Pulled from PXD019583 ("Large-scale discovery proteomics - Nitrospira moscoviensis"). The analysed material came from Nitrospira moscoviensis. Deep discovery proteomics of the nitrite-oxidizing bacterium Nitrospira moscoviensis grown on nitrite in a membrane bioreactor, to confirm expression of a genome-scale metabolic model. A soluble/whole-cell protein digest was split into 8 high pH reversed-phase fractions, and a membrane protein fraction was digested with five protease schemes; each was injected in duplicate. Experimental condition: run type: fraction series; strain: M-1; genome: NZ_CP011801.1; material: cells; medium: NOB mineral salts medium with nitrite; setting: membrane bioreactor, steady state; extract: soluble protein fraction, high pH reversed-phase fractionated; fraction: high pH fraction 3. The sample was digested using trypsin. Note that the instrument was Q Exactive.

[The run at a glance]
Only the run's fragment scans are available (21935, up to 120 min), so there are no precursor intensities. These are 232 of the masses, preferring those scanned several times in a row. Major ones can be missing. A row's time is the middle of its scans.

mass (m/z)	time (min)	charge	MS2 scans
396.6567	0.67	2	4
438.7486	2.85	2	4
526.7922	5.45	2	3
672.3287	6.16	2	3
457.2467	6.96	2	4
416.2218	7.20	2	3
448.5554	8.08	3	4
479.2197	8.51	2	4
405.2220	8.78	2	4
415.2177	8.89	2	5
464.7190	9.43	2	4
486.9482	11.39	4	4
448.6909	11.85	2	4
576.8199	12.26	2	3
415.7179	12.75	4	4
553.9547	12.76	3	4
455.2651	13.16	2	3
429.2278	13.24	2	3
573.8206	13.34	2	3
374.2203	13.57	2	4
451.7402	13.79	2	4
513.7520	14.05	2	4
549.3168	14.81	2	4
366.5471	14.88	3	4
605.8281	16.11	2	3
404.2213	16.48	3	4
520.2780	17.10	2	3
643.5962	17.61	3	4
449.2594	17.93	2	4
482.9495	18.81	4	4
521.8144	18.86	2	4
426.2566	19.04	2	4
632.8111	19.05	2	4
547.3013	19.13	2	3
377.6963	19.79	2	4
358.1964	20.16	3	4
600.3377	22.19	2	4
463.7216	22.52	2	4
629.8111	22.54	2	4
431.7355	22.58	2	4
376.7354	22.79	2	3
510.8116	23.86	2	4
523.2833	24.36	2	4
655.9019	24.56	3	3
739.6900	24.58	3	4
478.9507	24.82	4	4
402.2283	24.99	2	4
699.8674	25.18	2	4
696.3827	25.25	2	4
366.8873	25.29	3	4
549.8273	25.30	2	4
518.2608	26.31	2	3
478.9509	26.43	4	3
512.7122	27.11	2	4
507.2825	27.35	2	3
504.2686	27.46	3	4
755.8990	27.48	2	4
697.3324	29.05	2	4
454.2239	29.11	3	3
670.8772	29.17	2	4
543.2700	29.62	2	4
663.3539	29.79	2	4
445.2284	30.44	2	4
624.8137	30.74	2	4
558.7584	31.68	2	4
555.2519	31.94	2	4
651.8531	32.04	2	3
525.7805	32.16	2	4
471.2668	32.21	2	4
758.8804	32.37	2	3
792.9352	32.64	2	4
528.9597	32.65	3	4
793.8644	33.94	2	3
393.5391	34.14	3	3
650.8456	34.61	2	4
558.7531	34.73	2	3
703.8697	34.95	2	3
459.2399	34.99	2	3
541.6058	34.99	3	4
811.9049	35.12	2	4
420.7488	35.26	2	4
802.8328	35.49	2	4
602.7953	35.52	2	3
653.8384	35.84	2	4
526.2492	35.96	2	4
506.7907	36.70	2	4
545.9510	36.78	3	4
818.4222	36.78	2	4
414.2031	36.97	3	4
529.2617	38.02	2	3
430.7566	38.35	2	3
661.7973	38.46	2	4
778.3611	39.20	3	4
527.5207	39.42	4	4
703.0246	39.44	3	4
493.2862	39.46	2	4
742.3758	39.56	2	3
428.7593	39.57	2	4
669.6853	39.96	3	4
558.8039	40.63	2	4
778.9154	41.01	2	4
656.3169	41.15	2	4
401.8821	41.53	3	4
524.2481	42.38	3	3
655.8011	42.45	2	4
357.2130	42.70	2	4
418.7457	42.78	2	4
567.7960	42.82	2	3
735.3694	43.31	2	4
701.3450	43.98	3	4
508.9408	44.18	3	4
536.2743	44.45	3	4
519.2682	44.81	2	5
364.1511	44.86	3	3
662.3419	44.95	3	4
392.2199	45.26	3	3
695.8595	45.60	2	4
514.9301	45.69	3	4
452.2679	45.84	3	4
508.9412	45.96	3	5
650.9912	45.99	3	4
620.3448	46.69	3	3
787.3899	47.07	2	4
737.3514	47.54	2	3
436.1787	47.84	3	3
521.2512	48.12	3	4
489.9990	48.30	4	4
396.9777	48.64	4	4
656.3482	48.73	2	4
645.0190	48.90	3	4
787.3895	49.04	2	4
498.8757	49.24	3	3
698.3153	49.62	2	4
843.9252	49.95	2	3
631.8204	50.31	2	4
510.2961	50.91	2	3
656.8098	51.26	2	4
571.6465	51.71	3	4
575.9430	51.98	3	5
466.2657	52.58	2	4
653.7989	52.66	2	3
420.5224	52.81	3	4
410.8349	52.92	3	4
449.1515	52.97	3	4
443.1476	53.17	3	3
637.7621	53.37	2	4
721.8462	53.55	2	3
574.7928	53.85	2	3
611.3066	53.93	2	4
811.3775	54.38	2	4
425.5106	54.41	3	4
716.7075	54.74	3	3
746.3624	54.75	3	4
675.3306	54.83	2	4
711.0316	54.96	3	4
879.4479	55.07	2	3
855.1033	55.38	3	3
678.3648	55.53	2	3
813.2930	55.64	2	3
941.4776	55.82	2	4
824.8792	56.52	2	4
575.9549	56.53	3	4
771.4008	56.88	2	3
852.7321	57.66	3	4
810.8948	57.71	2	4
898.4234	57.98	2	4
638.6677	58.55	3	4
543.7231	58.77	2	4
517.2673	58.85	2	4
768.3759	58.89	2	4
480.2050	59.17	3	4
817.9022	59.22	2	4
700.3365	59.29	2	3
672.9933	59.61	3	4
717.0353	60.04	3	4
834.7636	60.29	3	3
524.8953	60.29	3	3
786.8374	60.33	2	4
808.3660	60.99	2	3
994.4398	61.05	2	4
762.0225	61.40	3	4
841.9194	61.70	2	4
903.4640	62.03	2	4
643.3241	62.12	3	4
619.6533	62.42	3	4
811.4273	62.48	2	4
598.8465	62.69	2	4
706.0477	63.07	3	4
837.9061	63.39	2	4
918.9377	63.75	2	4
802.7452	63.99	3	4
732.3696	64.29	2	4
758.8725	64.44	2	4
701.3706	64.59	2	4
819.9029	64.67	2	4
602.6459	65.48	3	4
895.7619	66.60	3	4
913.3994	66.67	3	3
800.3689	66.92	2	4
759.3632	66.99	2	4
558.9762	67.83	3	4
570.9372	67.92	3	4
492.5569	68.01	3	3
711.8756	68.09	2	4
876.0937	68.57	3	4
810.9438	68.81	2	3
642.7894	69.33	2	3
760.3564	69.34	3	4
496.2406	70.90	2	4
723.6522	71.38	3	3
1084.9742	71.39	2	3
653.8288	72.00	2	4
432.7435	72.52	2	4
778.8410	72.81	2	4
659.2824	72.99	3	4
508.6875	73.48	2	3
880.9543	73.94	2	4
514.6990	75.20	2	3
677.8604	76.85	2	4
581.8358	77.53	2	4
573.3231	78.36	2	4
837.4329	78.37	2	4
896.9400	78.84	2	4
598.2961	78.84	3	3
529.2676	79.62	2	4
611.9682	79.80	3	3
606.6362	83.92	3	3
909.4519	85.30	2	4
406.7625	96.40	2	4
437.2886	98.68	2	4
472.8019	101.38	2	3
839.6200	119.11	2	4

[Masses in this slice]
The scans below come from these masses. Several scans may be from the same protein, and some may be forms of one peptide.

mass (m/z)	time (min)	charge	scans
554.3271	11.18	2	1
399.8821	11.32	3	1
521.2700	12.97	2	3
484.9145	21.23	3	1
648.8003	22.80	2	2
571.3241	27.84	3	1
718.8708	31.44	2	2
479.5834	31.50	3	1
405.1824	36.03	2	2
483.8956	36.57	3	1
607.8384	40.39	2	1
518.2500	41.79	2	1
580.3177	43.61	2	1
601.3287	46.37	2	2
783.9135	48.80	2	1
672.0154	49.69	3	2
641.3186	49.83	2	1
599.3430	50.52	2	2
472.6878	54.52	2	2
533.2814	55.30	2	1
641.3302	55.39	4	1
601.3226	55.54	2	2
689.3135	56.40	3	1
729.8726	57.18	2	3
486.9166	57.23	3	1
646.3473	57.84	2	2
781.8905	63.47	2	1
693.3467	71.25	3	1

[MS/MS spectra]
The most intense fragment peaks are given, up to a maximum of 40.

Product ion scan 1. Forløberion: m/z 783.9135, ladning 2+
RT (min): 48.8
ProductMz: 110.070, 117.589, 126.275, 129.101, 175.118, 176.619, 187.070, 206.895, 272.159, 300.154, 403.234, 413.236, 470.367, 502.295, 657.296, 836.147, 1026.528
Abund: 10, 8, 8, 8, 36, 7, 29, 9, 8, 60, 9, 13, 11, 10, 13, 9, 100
Top candidate: GEILQPNGQQVLDR
Assignment confidence: 99%
Not ruled out: -
Identified fragments: [(175.118, "y1"), (187.070, "b2"), (272.159, "a3"), (300.154, "b3"), (413.236, "b4"), (502.295, "y4"), (1026.528, "y9")]

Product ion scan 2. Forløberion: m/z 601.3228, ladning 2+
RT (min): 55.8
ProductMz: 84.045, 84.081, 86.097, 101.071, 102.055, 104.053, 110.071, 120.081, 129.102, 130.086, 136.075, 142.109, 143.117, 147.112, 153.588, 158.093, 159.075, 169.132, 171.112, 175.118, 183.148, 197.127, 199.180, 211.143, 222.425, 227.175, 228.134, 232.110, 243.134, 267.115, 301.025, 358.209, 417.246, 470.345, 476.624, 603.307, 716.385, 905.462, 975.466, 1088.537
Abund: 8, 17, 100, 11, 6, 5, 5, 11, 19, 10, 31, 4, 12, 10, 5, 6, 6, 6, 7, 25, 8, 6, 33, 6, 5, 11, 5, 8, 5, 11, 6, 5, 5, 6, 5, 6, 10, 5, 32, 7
Top candidate: ILGSDLGEIER
Assignment confidence: 99%
Not ruled out: -
Identified fragments: [(84.045, "imm E-H2O"), (86.097, "imm L/I"), (102.055, "imm E"), (143.117, "int. LG-CO"), (158.093, "y1-NH3"), (171.112, "int. LG"), (175.118, "y1"), (199.180, "a2"), (227.175, "b2"), (243.134, "int. EI"), (417.246, "y3"), (603.307, "y5"), (716.385, "y6"), (975.466, "y9"), (1088.537, "y10")]

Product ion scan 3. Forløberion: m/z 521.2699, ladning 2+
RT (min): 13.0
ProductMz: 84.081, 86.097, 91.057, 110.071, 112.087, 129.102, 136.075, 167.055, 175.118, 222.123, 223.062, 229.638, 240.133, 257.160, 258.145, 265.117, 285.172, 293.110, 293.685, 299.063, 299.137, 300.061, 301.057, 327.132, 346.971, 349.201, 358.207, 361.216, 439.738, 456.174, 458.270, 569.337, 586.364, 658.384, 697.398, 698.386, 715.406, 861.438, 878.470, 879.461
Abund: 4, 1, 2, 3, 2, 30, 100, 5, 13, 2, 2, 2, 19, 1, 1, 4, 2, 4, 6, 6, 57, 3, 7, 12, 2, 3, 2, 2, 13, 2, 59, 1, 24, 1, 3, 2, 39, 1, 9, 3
Top candidate: YYEKPSVR
Assignment confidence: 99%
Not ruled out: -
Identified fragments: [(84.081, "imm K-NH3"), (112.087, "imm R-NH3"), (136.075, "imm Y"), (175.118, "y1"), (229.638, "y4²⁺"), (240.133, "int. EK-H2O"), (257.160, "y2-NH3"), (258.145, "int. EK"), (265.117, "int. YE-CO"), (285.172, "y5-NH3²⁺"), (293.110, "int. YE"), (293.685, "y5²⁺"), (299.137, "a2"), (327.132, "b2"), (349.201, "y6-H2O²⁺"), (358.207, "y6²⁺"), (361.216, "y3"), (439.738, "y7²⁺"), (456.174, "b3"), (458.270, "y4"), (569.337, "y5-NH3"), (586.364, "y5"), (697.398, "y6-H2O"), (698.386, "y6-NH3"), (715.406, "y6"), (861.438, "y7-NH3"), (878.470, "y7")]

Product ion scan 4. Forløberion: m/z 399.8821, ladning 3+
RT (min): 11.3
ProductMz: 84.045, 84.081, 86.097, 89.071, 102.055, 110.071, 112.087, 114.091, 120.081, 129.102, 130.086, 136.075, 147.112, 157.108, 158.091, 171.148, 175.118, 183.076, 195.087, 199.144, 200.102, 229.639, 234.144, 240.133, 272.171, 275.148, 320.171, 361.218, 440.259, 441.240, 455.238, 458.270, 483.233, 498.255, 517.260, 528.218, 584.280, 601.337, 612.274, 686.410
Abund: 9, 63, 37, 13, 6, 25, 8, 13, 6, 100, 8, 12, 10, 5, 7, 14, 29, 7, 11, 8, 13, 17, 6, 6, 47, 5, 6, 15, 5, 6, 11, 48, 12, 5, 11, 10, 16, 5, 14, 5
Compared with scan 3, this peptide measures about 156.10 Da heavier. Shared peaks include that scan's y1, y3, y4 and y4²⁺. Moved by the same mass: that scan's b2 to 483.233 (b3 here), b3 to 612.274 (b4 here).
Top candidate: RYYEKPSVR
Assignment confidence: 99%
Not ruled out: -
Identified fragments: [(84.045, "imm E-H2O"), (84.081, "imm K-NH3"), (102.055, "imm E"), (112.087, "imm R-NH3"), (136.075, "imm Y"), (157.108, "y1-H2O"), (158.091, "y1-NH3"), (175.118, "y1"), (229.639, "y4²⁺"), (320.171, "b2"), (361.218, "y3"), (440.259, "y4-H2O"), (441.240, "y4-NH3"), (455.238, "a3"), (458.270, "y4"), (483.233, "b3"), (584.280, "a4"), (612.274, "b4")]

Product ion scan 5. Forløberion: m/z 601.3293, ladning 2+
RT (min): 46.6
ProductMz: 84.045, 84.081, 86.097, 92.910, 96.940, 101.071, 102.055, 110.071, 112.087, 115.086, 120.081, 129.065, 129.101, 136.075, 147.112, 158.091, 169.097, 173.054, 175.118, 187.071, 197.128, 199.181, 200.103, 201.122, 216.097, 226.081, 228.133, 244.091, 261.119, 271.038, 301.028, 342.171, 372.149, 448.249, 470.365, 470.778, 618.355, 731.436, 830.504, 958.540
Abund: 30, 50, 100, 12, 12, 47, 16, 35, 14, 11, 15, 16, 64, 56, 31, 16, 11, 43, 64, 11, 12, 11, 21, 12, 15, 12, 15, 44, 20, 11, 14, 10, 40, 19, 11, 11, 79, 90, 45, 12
Top candidate: DGAQVIGLTATR
Assignment confidence: 99%
Not ruled out: -
Identified fragments: [(84.045, "imm Q-NH3"), (86.097, "imm L/I"), (101.071, "imm Q"), (112.087, "imm R-NH3"), (129.065, "int. GA"), (158.091, "y1-NH3"), (173.054, "b2"), (175.118, "y1"), (200.103, "int. AQ"), (216.097, "a3"), (226.081, "b3-H2O"), (228.133, "int. QV"), (244.091, "b3"), (372.149, "b4"), (448.249, "y4"), (470.778, "y9-H2O²⁺"), (618.355, "y6"), (731.436, "y7"), (830.504, "y8")]

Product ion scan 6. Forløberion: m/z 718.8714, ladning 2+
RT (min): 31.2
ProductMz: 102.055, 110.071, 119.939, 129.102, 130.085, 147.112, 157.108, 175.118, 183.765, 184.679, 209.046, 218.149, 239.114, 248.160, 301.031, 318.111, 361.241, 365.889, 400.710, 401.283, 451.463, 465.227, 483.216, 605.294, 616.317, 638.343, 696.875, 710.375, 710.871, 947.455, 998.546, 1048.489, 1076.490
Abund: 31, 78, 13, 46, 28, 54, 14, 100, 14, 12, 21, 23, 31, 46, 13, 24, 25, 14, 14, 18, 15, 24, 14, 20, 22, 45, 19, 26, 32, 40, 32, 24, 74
Top candidate: RGMTAVTTEELTK
Assignment confidence: 90%
Not ruled out: -
Identified fragments: [(102.055, "imm E"), (129.102, "y1-H2O"), (130.085, "y1-NH3"), (147.112, "y1"), (248.160, "y2"), (361.241, "y3"), (400.710, "b8-H2O²⁺"), (465.227, "b9-H2O²⁺"), (616.317, "b6"), (947.455, "b9"), (1076.490, "b10")]

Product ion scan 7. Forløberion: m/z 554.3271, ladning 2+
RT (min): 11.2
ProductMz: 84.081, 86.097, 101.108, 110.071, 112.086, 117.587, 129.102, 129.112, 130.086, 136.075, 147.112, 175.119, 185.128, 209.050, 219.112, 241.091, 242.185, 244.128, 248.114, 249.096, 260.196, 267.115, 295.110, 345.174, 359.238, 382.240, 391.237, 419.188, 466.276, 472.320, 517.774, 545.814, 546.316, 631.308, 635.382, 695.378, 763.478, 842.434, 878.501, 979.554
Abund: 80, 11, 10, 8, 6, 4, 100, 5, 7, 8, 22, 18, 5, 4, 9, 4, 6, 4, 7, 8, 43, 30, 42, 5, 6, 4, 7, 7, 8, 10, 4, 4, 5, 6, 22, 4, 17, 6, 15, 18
Top candidate: KTDKYIIAR
Assignment confidence: 99%
Not ruled out: -
Identified fragments: [(84.081, "imm K-NH3"), (86.097, "imm L/I"), (101.108, "a1"), (112.086, "imm R-NH3"), (129.112, "imm R"), (136.075, "imm Y"), (175.119, "y1"), (345.174, "b3"), (359.238, "y3"), (382.240, "y6²⁺"), (472.320, "y4"), (545.814, "prec-NH3²⁺"), (546.316, "prec-NH3²⁺ M+1"), (635.382, "y5"), (763.478, "y6"), (878.501, "y7"), (979.554, "y8")]

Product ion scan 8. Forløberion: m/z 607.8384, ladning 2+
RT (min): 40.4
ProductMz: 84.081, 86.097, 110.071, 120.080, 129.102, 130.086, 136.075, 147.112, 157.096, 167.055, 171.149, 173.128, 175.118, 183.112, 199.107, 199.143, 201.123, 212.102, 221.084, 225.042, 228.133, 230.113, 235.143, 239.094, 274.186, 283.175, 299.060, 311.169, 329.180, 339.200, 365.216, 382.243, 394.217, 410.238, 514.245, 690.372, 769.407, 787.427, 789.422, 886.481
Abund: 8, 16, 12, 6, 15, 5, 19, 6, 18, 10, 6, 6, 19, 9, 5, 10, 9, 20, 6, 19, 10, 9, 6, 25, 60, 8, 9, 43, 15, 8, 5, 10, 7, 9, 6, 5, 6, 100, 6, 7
Top candidate: VGATVPTTVDVR
Assignment confidence: 99%
Not ruled out: -
Identified fragments: [(129.102, "a2"), (157.096, "b2"), (173.128, "int. TV-CO"), (175.118, "y1"), (183.112, "int. TV-H2O"), (199.107, "int. PT"), (201.123, "int. TV"), (212.102, "int. GAT-H2O"), (228.133, "b3"), (230.113, "int. GAT"), (274.186, "y2"), (311.169, "b4-H2O"), (329.180, "b4"), (394.217, "y7²⁺"), (410.238, "b5-H2O"), (514.245, "int. PTTVD"), (690.372, "y6"), (787.427, "y7")]

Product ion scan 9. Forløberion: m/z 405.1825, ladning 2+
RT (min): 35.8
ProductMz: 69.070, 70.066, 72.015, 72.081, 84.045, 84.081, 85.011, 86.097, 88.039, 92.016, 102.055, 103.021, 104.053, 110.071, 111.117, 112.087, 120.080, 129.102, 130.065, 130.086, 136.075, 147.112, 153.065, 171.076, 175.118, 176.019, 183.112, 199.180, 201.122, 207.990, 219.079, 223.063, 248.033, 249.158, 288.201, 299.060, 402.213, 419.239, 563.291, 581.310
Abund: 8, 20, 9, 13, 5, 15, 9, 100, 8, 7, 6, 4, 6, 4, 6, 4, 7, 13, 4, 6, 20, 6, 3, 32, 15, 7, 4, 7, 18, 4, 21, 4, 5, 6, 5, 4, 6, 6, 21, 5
Top candidate: DMGSPFR
Assignment confidence: 85%
Not ruled out: -
Identified fragments: [(70.066, "imm P"), (88.039, "a1"), (104.053, "imm M"), (112.087, "imm R-NH3"), (120.080, "imm F"), (175.118, "y1"), (219.079, "a2"), (402.213, "y3-NH3"), (419.239, "y3"), (563.291, "y5")]

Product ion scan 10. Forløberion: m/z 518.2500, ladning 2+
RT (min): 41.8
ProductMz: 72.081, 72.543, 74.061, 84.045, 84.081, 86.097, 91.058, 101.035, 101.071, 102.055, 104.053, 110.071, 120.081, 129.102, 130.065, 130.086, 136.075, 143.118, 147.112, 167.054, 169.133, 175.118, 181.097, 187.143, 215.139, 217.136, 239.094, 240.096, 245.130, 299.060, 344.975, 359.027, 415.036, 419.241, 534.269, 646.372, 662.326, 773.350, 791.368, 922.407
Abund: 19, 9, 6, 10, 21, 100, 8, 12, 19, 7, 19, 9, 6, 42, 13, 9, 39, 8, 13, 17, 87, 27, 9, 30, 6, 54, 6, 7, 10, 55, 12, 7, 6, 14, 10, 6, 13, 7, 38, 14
Top candidate: LMEQDMLR
Assignment confidence: 99%
Not ruled out: -
Identified fragments: [(84.045, "imm E-H2O"), (86.097, "imm L/I"), (101.071, "imm Q"), (102.055, "imm E"), (104.053, "imm M"), (175.118, "y1"), (217.136, "a2"), (245.130, "b2"), (419.241, "y3"), (534.269, "y4"), (662.326, "y5"), (773.350, "y6-H2O"), (791.368, "y6"), (922.407, "y7")]

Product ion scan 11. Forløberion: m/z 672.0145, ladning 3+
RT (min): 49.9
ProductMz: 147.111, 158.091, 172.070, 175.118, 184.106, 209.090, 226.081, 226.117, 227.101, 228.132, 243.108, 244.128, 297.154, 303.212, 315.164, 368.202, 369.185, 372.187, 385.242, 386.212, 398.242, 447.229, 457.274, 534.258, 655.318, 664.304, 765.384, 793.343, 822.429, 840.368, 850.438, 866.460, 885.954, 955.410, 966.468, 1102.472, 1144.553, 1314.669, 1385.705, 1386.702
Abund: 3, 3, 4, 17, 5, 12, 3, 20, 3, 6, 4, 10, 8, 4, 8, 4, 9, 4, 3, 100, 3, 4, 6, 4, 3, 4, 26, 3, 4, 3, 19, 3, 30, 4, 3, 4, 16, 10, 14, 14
Top candidate: DKAGIPARVEAIEYDPNR
Assignment confidence: 90%
Not ruled out: -
Identified fragments: [(158.091, "y1-NH3"), (175.118, "y1"), (226.117, "b2-H2O"), (227.101, "b2-NH3"), (244.128, "b2"), (297.154, "b3-H2O"), (315.164, "b3"), (368.202, "y3-H2O"), (369.185, "y3-NH3"), (372.187, "b4"), (386.212, "y3"), (664.304, "y5"), (765.384, "y13²⁺"), (793.343, "y6"), (850.438, "y15²⁺"), (885.954, "y16²⁺")]

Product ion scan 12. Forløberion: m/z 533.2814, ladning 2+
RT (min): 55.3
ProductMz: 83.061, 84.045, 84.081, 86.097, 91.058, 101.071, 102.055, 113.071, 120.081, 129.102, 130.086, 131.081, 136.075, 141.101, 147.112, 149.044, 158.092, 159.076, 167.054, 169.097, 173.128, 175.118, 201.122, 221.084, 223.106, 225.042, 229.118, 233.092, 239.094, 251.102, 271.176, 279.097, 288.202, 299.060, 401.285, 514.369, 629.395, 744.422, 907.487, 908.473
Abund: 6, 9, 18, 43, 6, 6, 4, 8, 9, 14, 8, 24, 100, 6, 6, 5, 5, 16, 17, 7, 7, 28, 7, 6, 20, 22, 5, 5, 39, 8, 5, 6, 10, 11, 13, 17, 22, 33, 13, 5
Top candidate: ASYDDIILR
Assignment confidence: 99%
Not ruled out: -
Identified fragments: [(86.097, "imm L/I"), (131.081, "a2"), (136.075, "imm Y"), (158.092, "y1-NH3"), (159.076, "b2"), (175.118, "y1"), (201.122, "int. DI-CO"), (223.106, "int. SY-CO"), (229.118, "int. DI"), (233.092, "int. SY-H2O"), (251.102, "int. SY"), (271.176, "y2-NH3"), (279.097, "int. YD"), (288.202, "y2"), (401.285, "y3"), (514.369, "y4"), (629.395, "y5"), (744.422, "y6"), (907.487, "y7")]

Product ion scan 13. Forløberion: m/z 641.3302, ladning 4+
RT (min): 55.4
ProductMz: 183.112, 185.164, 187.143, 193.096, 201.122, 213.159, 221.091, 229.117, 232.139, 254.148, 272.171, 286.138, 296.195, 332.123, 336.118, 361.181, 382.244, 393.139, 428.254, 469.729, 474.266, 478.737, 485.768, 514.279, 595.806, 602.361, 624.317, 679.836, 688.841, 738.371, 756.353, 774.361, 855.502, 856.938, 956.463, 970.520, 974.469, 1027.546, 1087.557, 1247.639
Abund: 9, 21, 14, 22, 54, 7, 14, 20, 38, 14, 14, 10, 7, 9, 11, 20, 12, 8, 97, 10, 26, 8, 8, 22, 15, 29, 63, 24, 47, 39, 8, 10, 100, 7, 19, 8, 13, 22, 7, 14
Top candidate: unidentified

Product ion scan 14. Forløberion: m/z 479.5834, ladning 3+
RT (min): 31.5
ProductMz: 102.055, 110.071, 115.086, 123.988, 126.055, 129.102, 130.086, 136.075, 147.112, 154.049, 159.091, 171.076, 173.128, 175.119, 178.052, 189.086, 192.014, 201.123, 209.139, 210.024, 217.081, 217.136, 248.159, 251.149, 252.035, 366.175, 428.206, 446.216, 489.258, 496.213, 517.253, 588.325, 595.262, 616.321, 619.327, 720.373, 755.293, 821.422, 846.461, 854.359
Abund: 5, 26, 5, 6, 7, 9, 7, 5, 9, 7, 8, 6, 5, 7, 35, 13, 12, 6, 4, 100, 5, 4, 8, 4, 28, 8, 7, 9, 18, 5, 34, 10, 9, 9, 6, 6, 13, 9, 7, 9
The same neutral mass as scan 6, at another charge and at about the same time. Shared peaks include that scan's b6, y1 and y2.
Top candidate: RGMTAVTTEELTK
Assignment confidence: 99%
Not ruled out: -
Identified fragments: [(102.055, "imm E"), (129.102, "y1-H2O"), (130.086, "y1-NH3"), (147.112, "y1"), (248.159, "y2"), (428.206, "b4-H2O"), (446.216, "b4"), (489.258, "a5"), (517.253, "b5"), (588.325, "a6"), (616.321, "b6"), (619.327, "y5"), (720.373, "y6"), (821.422, "y7")]

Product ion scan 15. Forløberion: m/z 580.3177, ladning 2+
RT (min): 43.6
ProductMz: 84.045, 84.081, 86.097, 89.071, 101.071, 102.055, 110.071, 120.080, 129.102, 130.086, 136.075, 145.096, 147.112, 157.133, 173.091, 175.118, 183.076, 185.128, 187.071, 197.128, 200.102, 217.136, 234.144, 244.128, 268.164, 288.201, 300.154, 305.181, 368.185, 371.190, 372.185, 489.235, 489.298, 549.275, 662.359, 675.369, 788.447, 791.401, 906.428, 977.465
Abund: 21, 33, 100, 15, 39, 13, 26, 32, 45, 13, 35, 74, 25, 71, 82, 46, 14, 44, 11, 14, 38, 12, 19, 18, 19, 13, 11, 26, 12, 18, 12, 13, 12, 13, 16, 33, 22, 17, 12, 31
Top candidate: TAAQLADAIASK
Assignment confidence: 99%
Not ruled out: -
Identified fragments: [(84.045, "imm Q-NH3"), (84.081, "imm K-NH3"), (86.097, "imm L/I"), (101.071, "imm Q"), (129.102, "y1-H2O"), (130.086, "y1-NH3"), (145.096, "a2"), (147.112, "y1"), (173.091, "b2"), (234.144, "y2"), (244.128, "b3"), (300.154, "int. LAD"), (305.181, "y3"), (371.190, "int. LADA"), (372.185, "b4"), (489.298, "y5"), (675.369, "y7"), (788.447, "y8")]

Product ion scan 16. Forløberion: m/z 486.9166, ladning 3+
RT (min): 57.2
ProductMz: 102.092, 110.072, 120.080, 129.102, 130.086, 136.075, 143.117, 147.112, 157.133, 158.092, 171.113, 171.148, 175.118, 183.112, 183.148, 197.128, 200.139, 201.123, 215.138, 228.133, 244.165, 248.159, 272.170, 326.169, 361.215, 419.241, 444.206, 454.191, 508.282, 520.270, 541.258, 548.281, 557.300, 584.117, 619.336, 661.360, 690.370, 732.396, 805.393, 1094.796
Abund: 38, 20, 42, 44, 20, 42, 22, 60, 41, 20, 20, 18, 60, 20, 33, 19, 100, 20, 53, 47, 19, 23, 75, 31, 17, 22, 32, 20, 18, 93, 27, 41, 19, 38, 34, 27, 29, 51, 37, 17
Top candidate: NITDPLDAVGNTTK
Assignment confidence: 99%
Not ruled out: -
Identified fragments: [(129.102, "y1-H2O"), (130.086, "y1-NH3"), (147.112, "y1"), (200.139, "a2"), (228.133, "b2"), (248.159, "y2"), (326.169, "int. DPL"), (444.206, "b4"), (520.270, "y5"), (541.258, "b5"), (619.336, "y6"), (690.370, "y7"), (805.393, "y8")]

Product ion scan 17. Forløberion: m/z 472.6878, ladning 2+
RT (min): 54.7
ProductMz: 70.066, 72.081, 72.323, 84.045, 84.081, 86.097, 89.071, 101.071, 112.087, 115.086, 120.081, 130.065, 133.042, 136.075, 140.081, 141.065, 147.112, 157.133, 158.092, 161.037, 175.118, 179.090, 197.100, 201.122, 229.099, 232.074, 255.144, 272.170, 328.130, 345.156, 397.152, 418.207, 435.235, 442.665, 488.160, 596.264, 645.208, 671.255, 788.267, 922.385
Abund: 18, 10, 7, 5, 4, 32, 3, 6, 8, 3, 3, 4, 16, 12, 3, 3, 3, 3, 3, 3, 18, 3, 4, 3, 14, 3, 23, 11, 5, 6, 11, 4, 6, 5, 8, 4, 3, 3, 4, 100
Top candidate: no confident match

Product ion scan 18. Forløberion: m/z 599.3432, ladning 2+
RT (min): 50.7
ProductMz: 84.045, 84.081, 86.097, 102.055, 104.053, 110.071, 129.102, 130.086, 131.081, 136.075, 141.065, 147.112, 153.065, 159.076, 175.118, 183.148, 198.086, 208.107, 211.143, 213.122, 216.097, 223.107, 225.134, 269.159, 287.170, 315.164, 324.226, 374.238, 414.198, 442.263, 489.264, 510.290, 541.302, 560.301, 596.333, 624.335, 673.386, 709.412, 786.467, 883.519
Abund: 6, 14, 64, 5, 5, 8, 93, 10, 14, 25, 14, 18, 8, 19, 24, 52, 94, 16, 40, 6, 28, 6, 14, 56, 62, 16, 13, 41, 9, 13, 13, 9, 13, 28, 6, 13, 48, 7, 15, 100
Top candidate: GTGVPIIADGGIK
Assignment confidence: 99%
Not ruled out: -
Identified fragments: [(84.081, "imm K-NH3"), (86.097, "imm L/I"), (129.102, "y1-H2O"), (130.086, "y1-NH3"), (131.081, "a2"), (141.065, "b2-H2O"), (147.112, "y1"), (159.076, "b2"), (183.148, "int. PI-CO"), (198.086, "b3-H2O"), (211.143, "int. PI"), (216.097, "b3"), (287.170, "a4"), (315.164, "b4"), (324.226, "int. PII"), (374.238, "y4"), (442.263, "y9²⁺"), (489.264, "y5"), (510.290, "int. PIIAD"), (560.301, "y6"), (673.386, "y7"), (786.467, "y8"), (883.519, "y9")]

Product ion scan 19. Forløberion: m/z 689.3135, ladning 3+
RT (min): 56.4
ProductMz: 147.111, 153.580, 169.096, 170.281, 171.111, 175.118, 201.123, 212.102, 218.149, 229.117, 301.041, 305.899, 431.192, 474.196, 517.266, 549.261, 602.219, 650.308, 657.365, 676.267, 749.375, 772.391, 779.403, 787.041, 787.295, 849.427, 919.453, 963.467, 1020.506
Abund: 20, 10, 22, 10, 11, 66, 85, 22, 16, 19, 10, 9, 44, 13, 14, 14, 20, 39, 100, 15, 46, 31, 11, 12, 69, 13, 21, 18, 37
Top candidate: HYDDAGQPAFDVVTTASDR selected as M+1
Assignment confidence: 90%
Not ruled out: -
Identified fragments: [(175.118, "y1"), (431.192, "y4-NH3"), (549.261, "y5"), (602.219, "b5"), (650.308, "y6"), (749.375, "y7"), (787.295, "b7"), (963.467, "y9")]

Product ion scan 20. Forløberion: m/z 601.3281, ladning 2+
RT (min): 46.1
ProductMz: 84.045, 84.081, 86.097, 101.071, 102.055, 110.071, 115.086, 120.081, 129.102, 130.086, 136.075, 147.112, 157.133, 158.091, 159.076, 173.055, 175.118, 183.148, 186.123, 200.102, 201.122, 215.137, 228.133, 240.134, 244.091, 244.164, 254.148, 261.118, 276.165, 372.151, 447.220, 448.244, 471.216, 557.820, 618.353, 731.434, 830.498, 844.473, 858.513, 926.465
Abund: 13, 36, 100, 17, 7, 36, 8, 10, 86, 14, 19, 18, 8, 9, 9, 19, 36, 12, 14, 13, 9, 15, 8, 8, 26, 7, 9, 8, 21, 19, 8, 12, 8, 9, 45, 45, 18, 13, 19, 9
The same precursor as scan 5 and at about the same time. The peaks in common include scan 5's b2, b3, b4, y1, y4, y6, y7 and y8.
Top candidate: DGAQVIGLTATR
Assignment confidence: 99%
Not ruled out: -
Identified fragments: [(84.045, "imm Q-NH3"), (86.097, "imm L/I"), (101.071, "imm Q"), (158.091, "y1-NH3"), (173.055, "b2"), (175.118, "y1"), (200.102, "int. AQ"), (215.137, "int. LT"), (228.133, "int. QV"), (244.091, "b3"), (276.165, "y2"), (372.151, "b4"), (448.244, "y4"), (471.216, "b5"), (618.353, "y6"), (731.434, "y7"), (830.498, "y8")]

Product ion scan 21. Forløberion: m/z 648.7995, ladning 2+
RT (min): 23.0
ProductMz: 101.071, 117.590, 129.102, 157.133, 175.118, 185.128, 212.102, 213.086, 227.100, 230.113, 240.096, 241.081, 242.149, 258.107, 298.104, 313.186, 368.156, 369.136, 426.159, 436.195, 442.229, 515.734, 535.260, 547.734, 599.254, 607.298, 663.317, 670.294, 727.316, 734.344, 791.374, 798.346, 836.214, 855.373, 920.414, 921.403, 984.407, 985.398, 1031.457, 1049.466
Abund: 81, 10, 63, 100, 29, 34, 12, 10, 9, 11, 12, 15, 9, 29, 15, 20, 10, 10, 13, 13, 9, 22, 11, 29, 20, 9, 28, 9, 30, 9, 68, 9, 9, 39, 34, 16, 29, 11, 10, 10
Top candidate: AIQEGAGAYM[+15.9949]NR
Assignment confidence: 99%
Not ruled out: -
Identified fragments: [(101.071, "imm Q"), (157.133, "a2"), (175.118, "y1"), (185.128, "b2"), (230.113, "int. QE-CO"), (240.096, "int. QE-H2O"), (242.149, "int. IQ"), (258.107, "int. QE"), (313.186, "b3"), (436.195, "y3"), (442.229, "b4"), (535.260, "y4-CH4SO"), (547.734, "y10-H2O²⁺"), (599.254, "y4"), (663.317, "y6-CH4SO"), (670.294, "y5"), (727.316, "y6"), (791.374, "y8-CH4SO"), (798.346, "y7"), (855.373, "y8"), (920.414, "y9-CH4SO"), (984.407, "y9")]

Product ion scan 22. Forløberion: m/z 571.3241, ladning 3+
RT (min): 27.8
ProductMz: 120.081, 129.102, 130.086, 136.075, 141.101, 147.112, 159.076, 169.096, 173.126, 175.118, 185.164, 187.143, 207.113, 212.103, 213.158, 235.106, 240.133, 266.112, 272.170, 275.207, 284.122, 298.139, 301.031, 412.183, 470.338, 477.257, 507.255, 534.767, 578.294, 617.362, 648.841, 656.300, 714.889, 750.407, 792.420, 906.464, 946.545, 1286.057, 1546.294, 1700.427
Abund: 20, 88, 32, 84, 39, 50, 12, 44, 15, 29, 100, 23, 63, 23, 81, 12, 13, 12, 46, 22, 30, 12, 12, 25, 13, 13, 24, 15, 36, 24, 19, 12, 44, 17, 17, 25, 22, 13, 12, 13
Top candidate: VLAPADQATEVDKVKK
Assignment confidence: 90%
Not ruled out: -
Identified fragments: [(129.102, "y1-H2O"), (130.086, "y1-NH3"), (147.112, "y1"), (185.164, "a2"), (213.158, "b2"), (240.133, "int. APA"), (275.207, "y2"), (284.122, "int. PAD"), (412.183, "int. PADQ"), (714.889, "y13²⁺"), (750.407, "y14²⁺"), (946.545, "y8")]

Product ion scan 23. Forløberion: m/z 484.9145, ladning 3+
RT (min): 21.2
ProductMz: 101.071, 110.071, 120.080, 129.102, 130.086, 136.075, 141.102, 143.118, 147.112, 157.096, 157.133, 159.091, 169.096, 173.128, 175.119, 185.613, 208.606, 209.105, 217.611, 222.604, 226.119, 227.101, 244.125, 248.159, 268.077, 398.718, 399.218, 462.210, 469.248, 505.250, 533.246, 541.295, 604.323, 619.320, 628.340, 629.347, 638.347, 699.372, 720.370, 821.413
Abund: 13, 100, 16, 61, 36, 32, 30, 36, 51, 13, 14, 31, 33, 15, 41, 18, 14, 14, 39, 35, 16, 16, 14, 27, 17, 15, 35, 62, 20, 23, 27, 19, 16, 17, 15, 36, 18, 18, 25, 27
Relative to scan 14, the neutral mass is about 15.99 Da heavier. Shared peaks include scan 14's y1, y2, y5, y6 and y7. Shifted by that mass: that scan's b4 to 462.210, b5 to 533.246.
Top candidate: RGM[+15.9949]TAVTTEELTK
Assignment confidence: 99%
Not ruled out: -
Identified fragments: [(129.102, "y1-H2O"), (130.086, "y1-NH3"), (147.112, "y1"), (222.604, "b4-H2O²⁺"), (248.159, "y2"), (462.210, "b4"), (469.248, "b5-CH4SO"), (505.250, "a5"), (533.246, "b5"), (619.320, "y5"), (720.370, "y6"), (821.413, "y7")]

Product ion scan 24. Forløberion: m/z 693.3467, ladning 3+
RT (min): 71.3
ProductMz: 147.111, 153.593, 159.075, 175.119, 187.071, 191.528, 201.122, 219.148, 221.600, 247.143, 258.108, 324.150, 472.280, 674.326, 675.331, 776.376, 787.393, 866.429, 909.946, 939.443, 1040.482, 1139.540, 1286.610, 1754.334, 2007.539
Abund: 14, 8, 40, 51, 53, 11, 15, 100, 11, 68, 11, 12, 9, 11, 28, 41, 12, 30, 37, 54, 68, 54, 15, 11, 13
Top candidate: no reliable match

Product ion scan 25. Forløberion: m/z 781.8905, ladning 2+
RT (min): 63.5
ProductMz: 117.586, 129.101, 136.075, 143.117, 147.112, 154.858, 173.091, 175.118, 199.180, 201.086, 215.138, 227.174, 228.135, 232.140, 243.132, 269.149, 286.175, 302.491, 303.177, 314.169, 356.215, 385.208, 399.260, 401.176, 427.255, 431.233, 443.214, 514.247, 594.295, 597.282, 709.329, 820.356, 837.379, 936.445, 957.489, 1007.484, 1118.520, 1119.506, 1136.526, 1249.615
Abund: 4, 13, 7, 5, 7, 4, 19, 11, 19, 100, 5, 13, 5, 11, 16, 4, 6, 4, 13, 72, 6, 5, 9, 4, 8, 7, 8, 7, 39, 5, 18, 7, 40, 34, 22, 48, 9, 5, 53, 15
Top candidate: AELIEAVQDYQAGR
Assignment confidence: 99%
Not ruled out: -
Identified fragments: [(136.075, "imm Y"), (173.091, "a2"), (175.118, "y1"), (199.180, "int. LI-CO"), (201.086, "b2"), (215.138, "int. EL-CO"), (227.174, "int. LI"), (228.135, "int. VQ"), (232.140, "y2"), (243.132, "int. EL"), (286.175, "a3"), (303.177, "y3"), (314.169, "b3"), (356.215, "int. ELI"), (399.260, "a4"), (427.255, "b4"), (431.233, "y4"), (594.295, "y5"), (709.329, "y6"), (820.356, "y7-NH3"), (837.379, "y7"), (936.445, "y8"), (1007.484, "y9"), (1118.520, "y10-H2O"), (1119.506, "y10-NH3"), (1136.526, "y10"), (1249.615, "y11")]

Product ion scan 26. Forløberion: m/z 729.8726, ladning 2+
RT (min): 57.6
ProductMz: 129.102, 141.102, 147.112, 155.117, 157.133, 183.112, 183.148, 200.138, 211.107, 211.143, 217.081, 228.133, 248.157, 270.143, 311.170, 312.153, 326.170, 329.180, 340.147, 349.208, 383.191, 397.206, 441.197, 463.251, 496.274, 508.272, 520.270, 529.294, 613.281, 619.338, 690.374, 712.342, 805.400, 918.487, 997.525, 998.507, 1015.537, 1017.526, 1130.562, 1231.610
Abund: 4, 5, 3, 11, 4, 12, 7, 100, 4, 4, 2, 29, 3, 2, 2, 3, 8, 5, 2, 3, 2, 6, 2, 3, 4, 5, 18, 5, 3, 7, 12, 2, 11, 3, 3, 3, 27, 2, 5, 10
The same neutral mass as scan 16, at another charge and at about the same time. Recurring here: scan 16's b2, y1, y2, y5, y6, y7 and y8.
Top candidate: NITDPLDAVGNTTK
Assignment confidence: 99%
Not ruled out: -
Identified fragments: [(129.102, "y1-H2O"), (147.112, "y1"), (183.148, "int. PL-CO"), (200.138, "a2"), (211.107, "b2-NH3"), (211.143, "int. PL"), (217.081, "int. TD"), (228.133, "b2"), (248.157, "y2"), (311.170, "b3-H2O"), (312.153, "b3-NH3"), (326.170, "int. DPL"), (329.180, "b3"), (349.208, "y3"), (397.206, "int. PLDA"), (441.197, "int. DPLD"), (463.251, "y4"), (496.274, "int. PLDAV"), (508.272, "y10²⁺"), (520.270, "y5"), (619.338, "y6"), (690.374, "y7"), (805.400, "y8"), (918.487, "y9"), (997.525, "y10-H2O"), (998.507, "y10-NH3"), (1015.537, "y10"), (1130.562, "y11"), (1231.610, "y12")]

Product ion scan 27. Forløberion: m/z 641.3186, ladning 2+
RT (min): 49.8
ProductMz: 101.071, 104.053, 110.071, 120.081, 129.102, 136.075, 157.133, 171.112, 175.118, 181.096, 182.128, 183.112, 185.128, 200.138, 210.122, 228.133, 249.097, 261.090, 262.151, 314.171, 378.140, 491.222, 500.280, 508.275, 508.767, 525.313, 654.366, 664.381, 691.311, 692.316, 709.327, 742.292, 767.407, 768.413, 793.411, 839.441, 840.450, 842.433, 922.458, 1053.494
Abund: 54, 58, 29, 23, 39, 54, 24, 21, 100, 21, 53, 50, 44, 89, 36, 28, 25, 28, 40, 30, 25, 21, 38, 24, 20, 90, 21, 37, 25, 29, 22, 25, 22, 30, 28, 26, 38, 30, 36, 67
Top candidate: QVMEEAALAYR selected as M+1
Assignment confidence: 99%
Not ruled out: -
Identified fragments: [(101.071, "a1"), (104.053, "imm M"), (136.075, "imm Y"), (175.118, "y1"), (200.138, "a2"), (210.122, "b2-H2O"), (228.133, "b2"), (664.381, "y6"), (793.411, "y7"), (922.458, "y8"), (1053.494, "y9")]

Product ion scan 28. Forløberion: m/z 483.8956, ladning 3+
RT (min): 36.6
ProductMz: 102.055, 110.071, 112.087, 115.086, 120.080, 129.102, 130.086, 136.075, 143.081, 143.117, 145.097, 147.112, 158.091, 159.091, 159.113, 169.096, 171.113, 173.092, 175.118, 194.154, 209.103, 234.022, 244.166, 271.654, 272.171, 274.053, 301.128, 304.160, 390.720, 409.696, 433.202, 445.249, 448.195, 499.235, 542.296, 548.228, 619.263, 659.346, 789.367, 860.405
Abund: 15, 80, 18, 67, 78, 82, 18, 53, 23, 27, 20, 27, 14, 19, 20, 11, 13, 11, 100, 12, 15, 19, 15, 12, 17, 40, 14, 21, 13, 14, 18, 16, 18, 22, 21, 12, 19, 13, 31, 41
Top candidate: AAFYHAGLADEER
Assignment confidence: 99%
Not ruled out: -
Identified fragments: [(102.055, "imm E"), (110.071, "imm H"), (112.087, "imm R-NH3"), (115.086, "a2"), (120.080, "imm F"), (136.075, "imm Y"), (143.081, "b2"), (143.117, "int. GL-CO"), (158.091, "y1-NH3"), (171.113, "int. GL"), (175.118, "y1"), (209.103, "int. HA"), (301.128, "y5-H2O²⁺"), (304.160, "y2"), (433.202, "y3"), (448.195, "int. FYH"), (499.235, "y9²⁺"), (548.228, "y4"), (619.263, "y5"), (789.367, "y7"), (860.405, "y8")]

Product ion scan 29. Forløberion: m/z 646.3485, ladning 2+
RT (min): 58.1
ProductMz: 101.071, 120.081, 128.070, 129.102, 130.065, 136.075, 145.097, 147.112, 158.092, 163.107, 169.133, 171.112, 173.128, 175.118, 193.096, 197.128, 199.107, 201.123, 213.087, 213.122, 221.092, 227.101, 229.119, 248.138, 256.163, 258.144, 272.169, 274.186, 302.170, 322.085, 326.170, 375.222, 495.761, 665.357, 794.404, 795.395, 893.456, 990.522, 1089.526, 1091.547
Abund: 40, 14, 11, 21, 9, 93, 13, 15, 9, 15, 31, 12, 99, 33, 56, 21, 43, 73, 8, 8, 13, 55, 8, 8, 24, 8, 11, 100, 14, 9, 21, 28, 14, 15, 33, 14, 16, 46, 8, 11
Top candidate: TVTPVELYDVR
Assignment confidence: 99%
Not ruled out: -
Identified fragments: [(136.075, "imm Y"), (158.092, "y1-NH3"), (169.133, "int. PV-CO"), (171.112, "int. TP-CO"), (173.128, "a2"), (175.118, "y1"), (197.128, "int. PV"), (199.107, "int. TP"), (201.123, "b2"), (229.119, "int. VE"), (274.186, "y2"), (302.170, "b3"), (326.170, "int. PVE"), (495.761, "y8²⁺"), (665.357, "y5"), (794.404, "y6"), (990.522, "y8")]

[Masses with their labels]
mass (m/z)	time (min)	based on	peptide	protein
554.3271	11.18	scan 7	KTDKYIIAR	rplB
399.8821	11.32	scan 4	RYYEKPSVR	rpsU
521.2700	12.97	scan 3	YYEKPSVR	rpsU
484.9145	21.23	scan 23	RGM[+15.9949]TAVTTEELTK	rplB
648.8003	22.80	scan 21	AIQEGAGAYM[+15.9949]NR	hppA
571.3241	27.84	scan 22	VLAPADQATEVDKVKK	guaB
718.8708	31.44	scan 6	RGMTAVTTEELTK	rplB
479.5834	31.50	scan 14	RGMTAVTTEELTK	rplB
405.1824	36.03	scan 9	DMGSPFR	Putative Signal peptide peptidase SppA (A0A0K2GFI8)
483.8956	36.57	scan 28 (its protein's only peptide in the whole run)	AAFYHAGLADEER	recQ (rests on one peptide)
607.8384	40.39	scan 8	VGATVPTTVDVR	Putative transmembrane signal transduction receptor and sigma-54 dependent response regulator (A0A0K2G9E2)
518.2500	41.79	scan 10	LMEQDMLR	Putative transmembrane signal transduction receptor and sigma-54 dependent response regulator (A0A0K2G9E2)
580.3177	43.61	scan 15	TAAQLADAIASK	Putative Polysaccharide export protein (A0A0K2GFS0)
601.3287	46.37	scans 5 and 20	DGAQVIGLTATR	Putative 2-octaprenyl-3-methyl-6-methoxy-1, 4-benzoquinol hydroxylase (A0A0K2GCY0)
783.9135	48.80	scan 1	GEILQPNGQQVLDR	Putative 2-octaprenyl-3-methyl-6-methoxy-1, 4-benzoquinol hydroxylase (A0A0K2GCY0)
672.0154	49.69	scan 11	DKAGIPARVEAIEYDPNR	rplB
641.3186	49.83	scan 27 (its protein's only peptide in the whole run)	QVMEEAALAYR selected as M+1	Putative nickel insertion protein (A0A0K2G7U4) (rests on one peptide)
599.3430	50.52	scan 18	GTGVPIIADGGIK	guaB
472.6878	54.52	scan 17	no label	-
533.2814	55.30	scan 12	ASYDDIILR	Putative Polysaccharide export protein (A0A0K2GFS0)
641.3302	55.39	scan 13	no label	-
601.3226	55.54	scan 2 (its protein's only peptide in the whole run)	ILGSDLGEIER	cusA (rests on one peptide)
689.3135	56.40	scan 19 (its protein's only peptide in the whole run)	HYDDAGQPAFDVVTTASDR selected as M+1	pncB (rests on one peptide)
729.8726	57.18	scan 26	NITDPLDAVGNTTK	hppA
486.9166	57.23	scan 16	NITDPLDAVGNTTK	hppA
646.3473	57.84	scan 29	TVTPVELYDVR	Putative Quercetin 2,3-dioxygenase (A0A0K2G6A6)
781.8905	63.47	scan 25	AELIEAVQDYQAGR	Putative Quercetin 2,3-dioxygenase (A0A0K2G6A6)
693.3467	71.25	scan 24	no label	-

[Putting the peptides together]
- Scans 1, 5 and 20: 2 peptides of Putative 2-octaprenyl-3-methyl-6-methoxy-1, 4-benzoquinol hydroxylase (NITMOv2_2393, A0A0K2GCY0). These scans cover residues 45-58 and 137-148 of its 423 residues.
- Scans 3 and 4: 2 peptides of Small ribosomal subunit protein bS21 (rpsU, A0A0K2GJ41). These scans cover residues 34-42 of its 64 residues.
- Scans 6, 7, 11, 14 and 23: 3 peptides of Large ribosomal subunit protein uL2 (rplB, A0A0K2GAK5). These scans cover residues 14-26, 70-87 and 264-272 of its 280 residues.
- Scans 8 and 10: 2 peptides of Putative transmembrane signal transduction receptor and sigma-54 dependent response regulator (NITMOv2_0792, A0A0K2G9E2). These scans cover residues 351-358 and 587-598 of its 846 residues.
- Scans 12 and 15: 2 peptides of Putative Polysaccharide export protein (NITMOv2_3416, A0A0K2GFS0). These scans cover residues 100-111 and 189-197 of its 223 residues.
- Scans 16, 21 and 26: 2 peptides of K(+)-insensitive pyrophosphate-energized proton pump (hppA, A0A0K2GGC2). These scans cover residues 44-55 and 455-468 of its 685 residues.
- Scans 18 and 22: 2 peptides of Inosine-5'-monophosphate dehydrogenase (guaB, A0A0K2G9X3). These scans cover residues 74-89 and 329-341 of its 488 residues.
- Scans 25 and 29: 2 peptides of Putative Quercetin 2,3-dioxygenase (NITMOv2_0011, A0A0K2G6A6). These scans cover residues 183-193 and 276-289 of its 294 residues.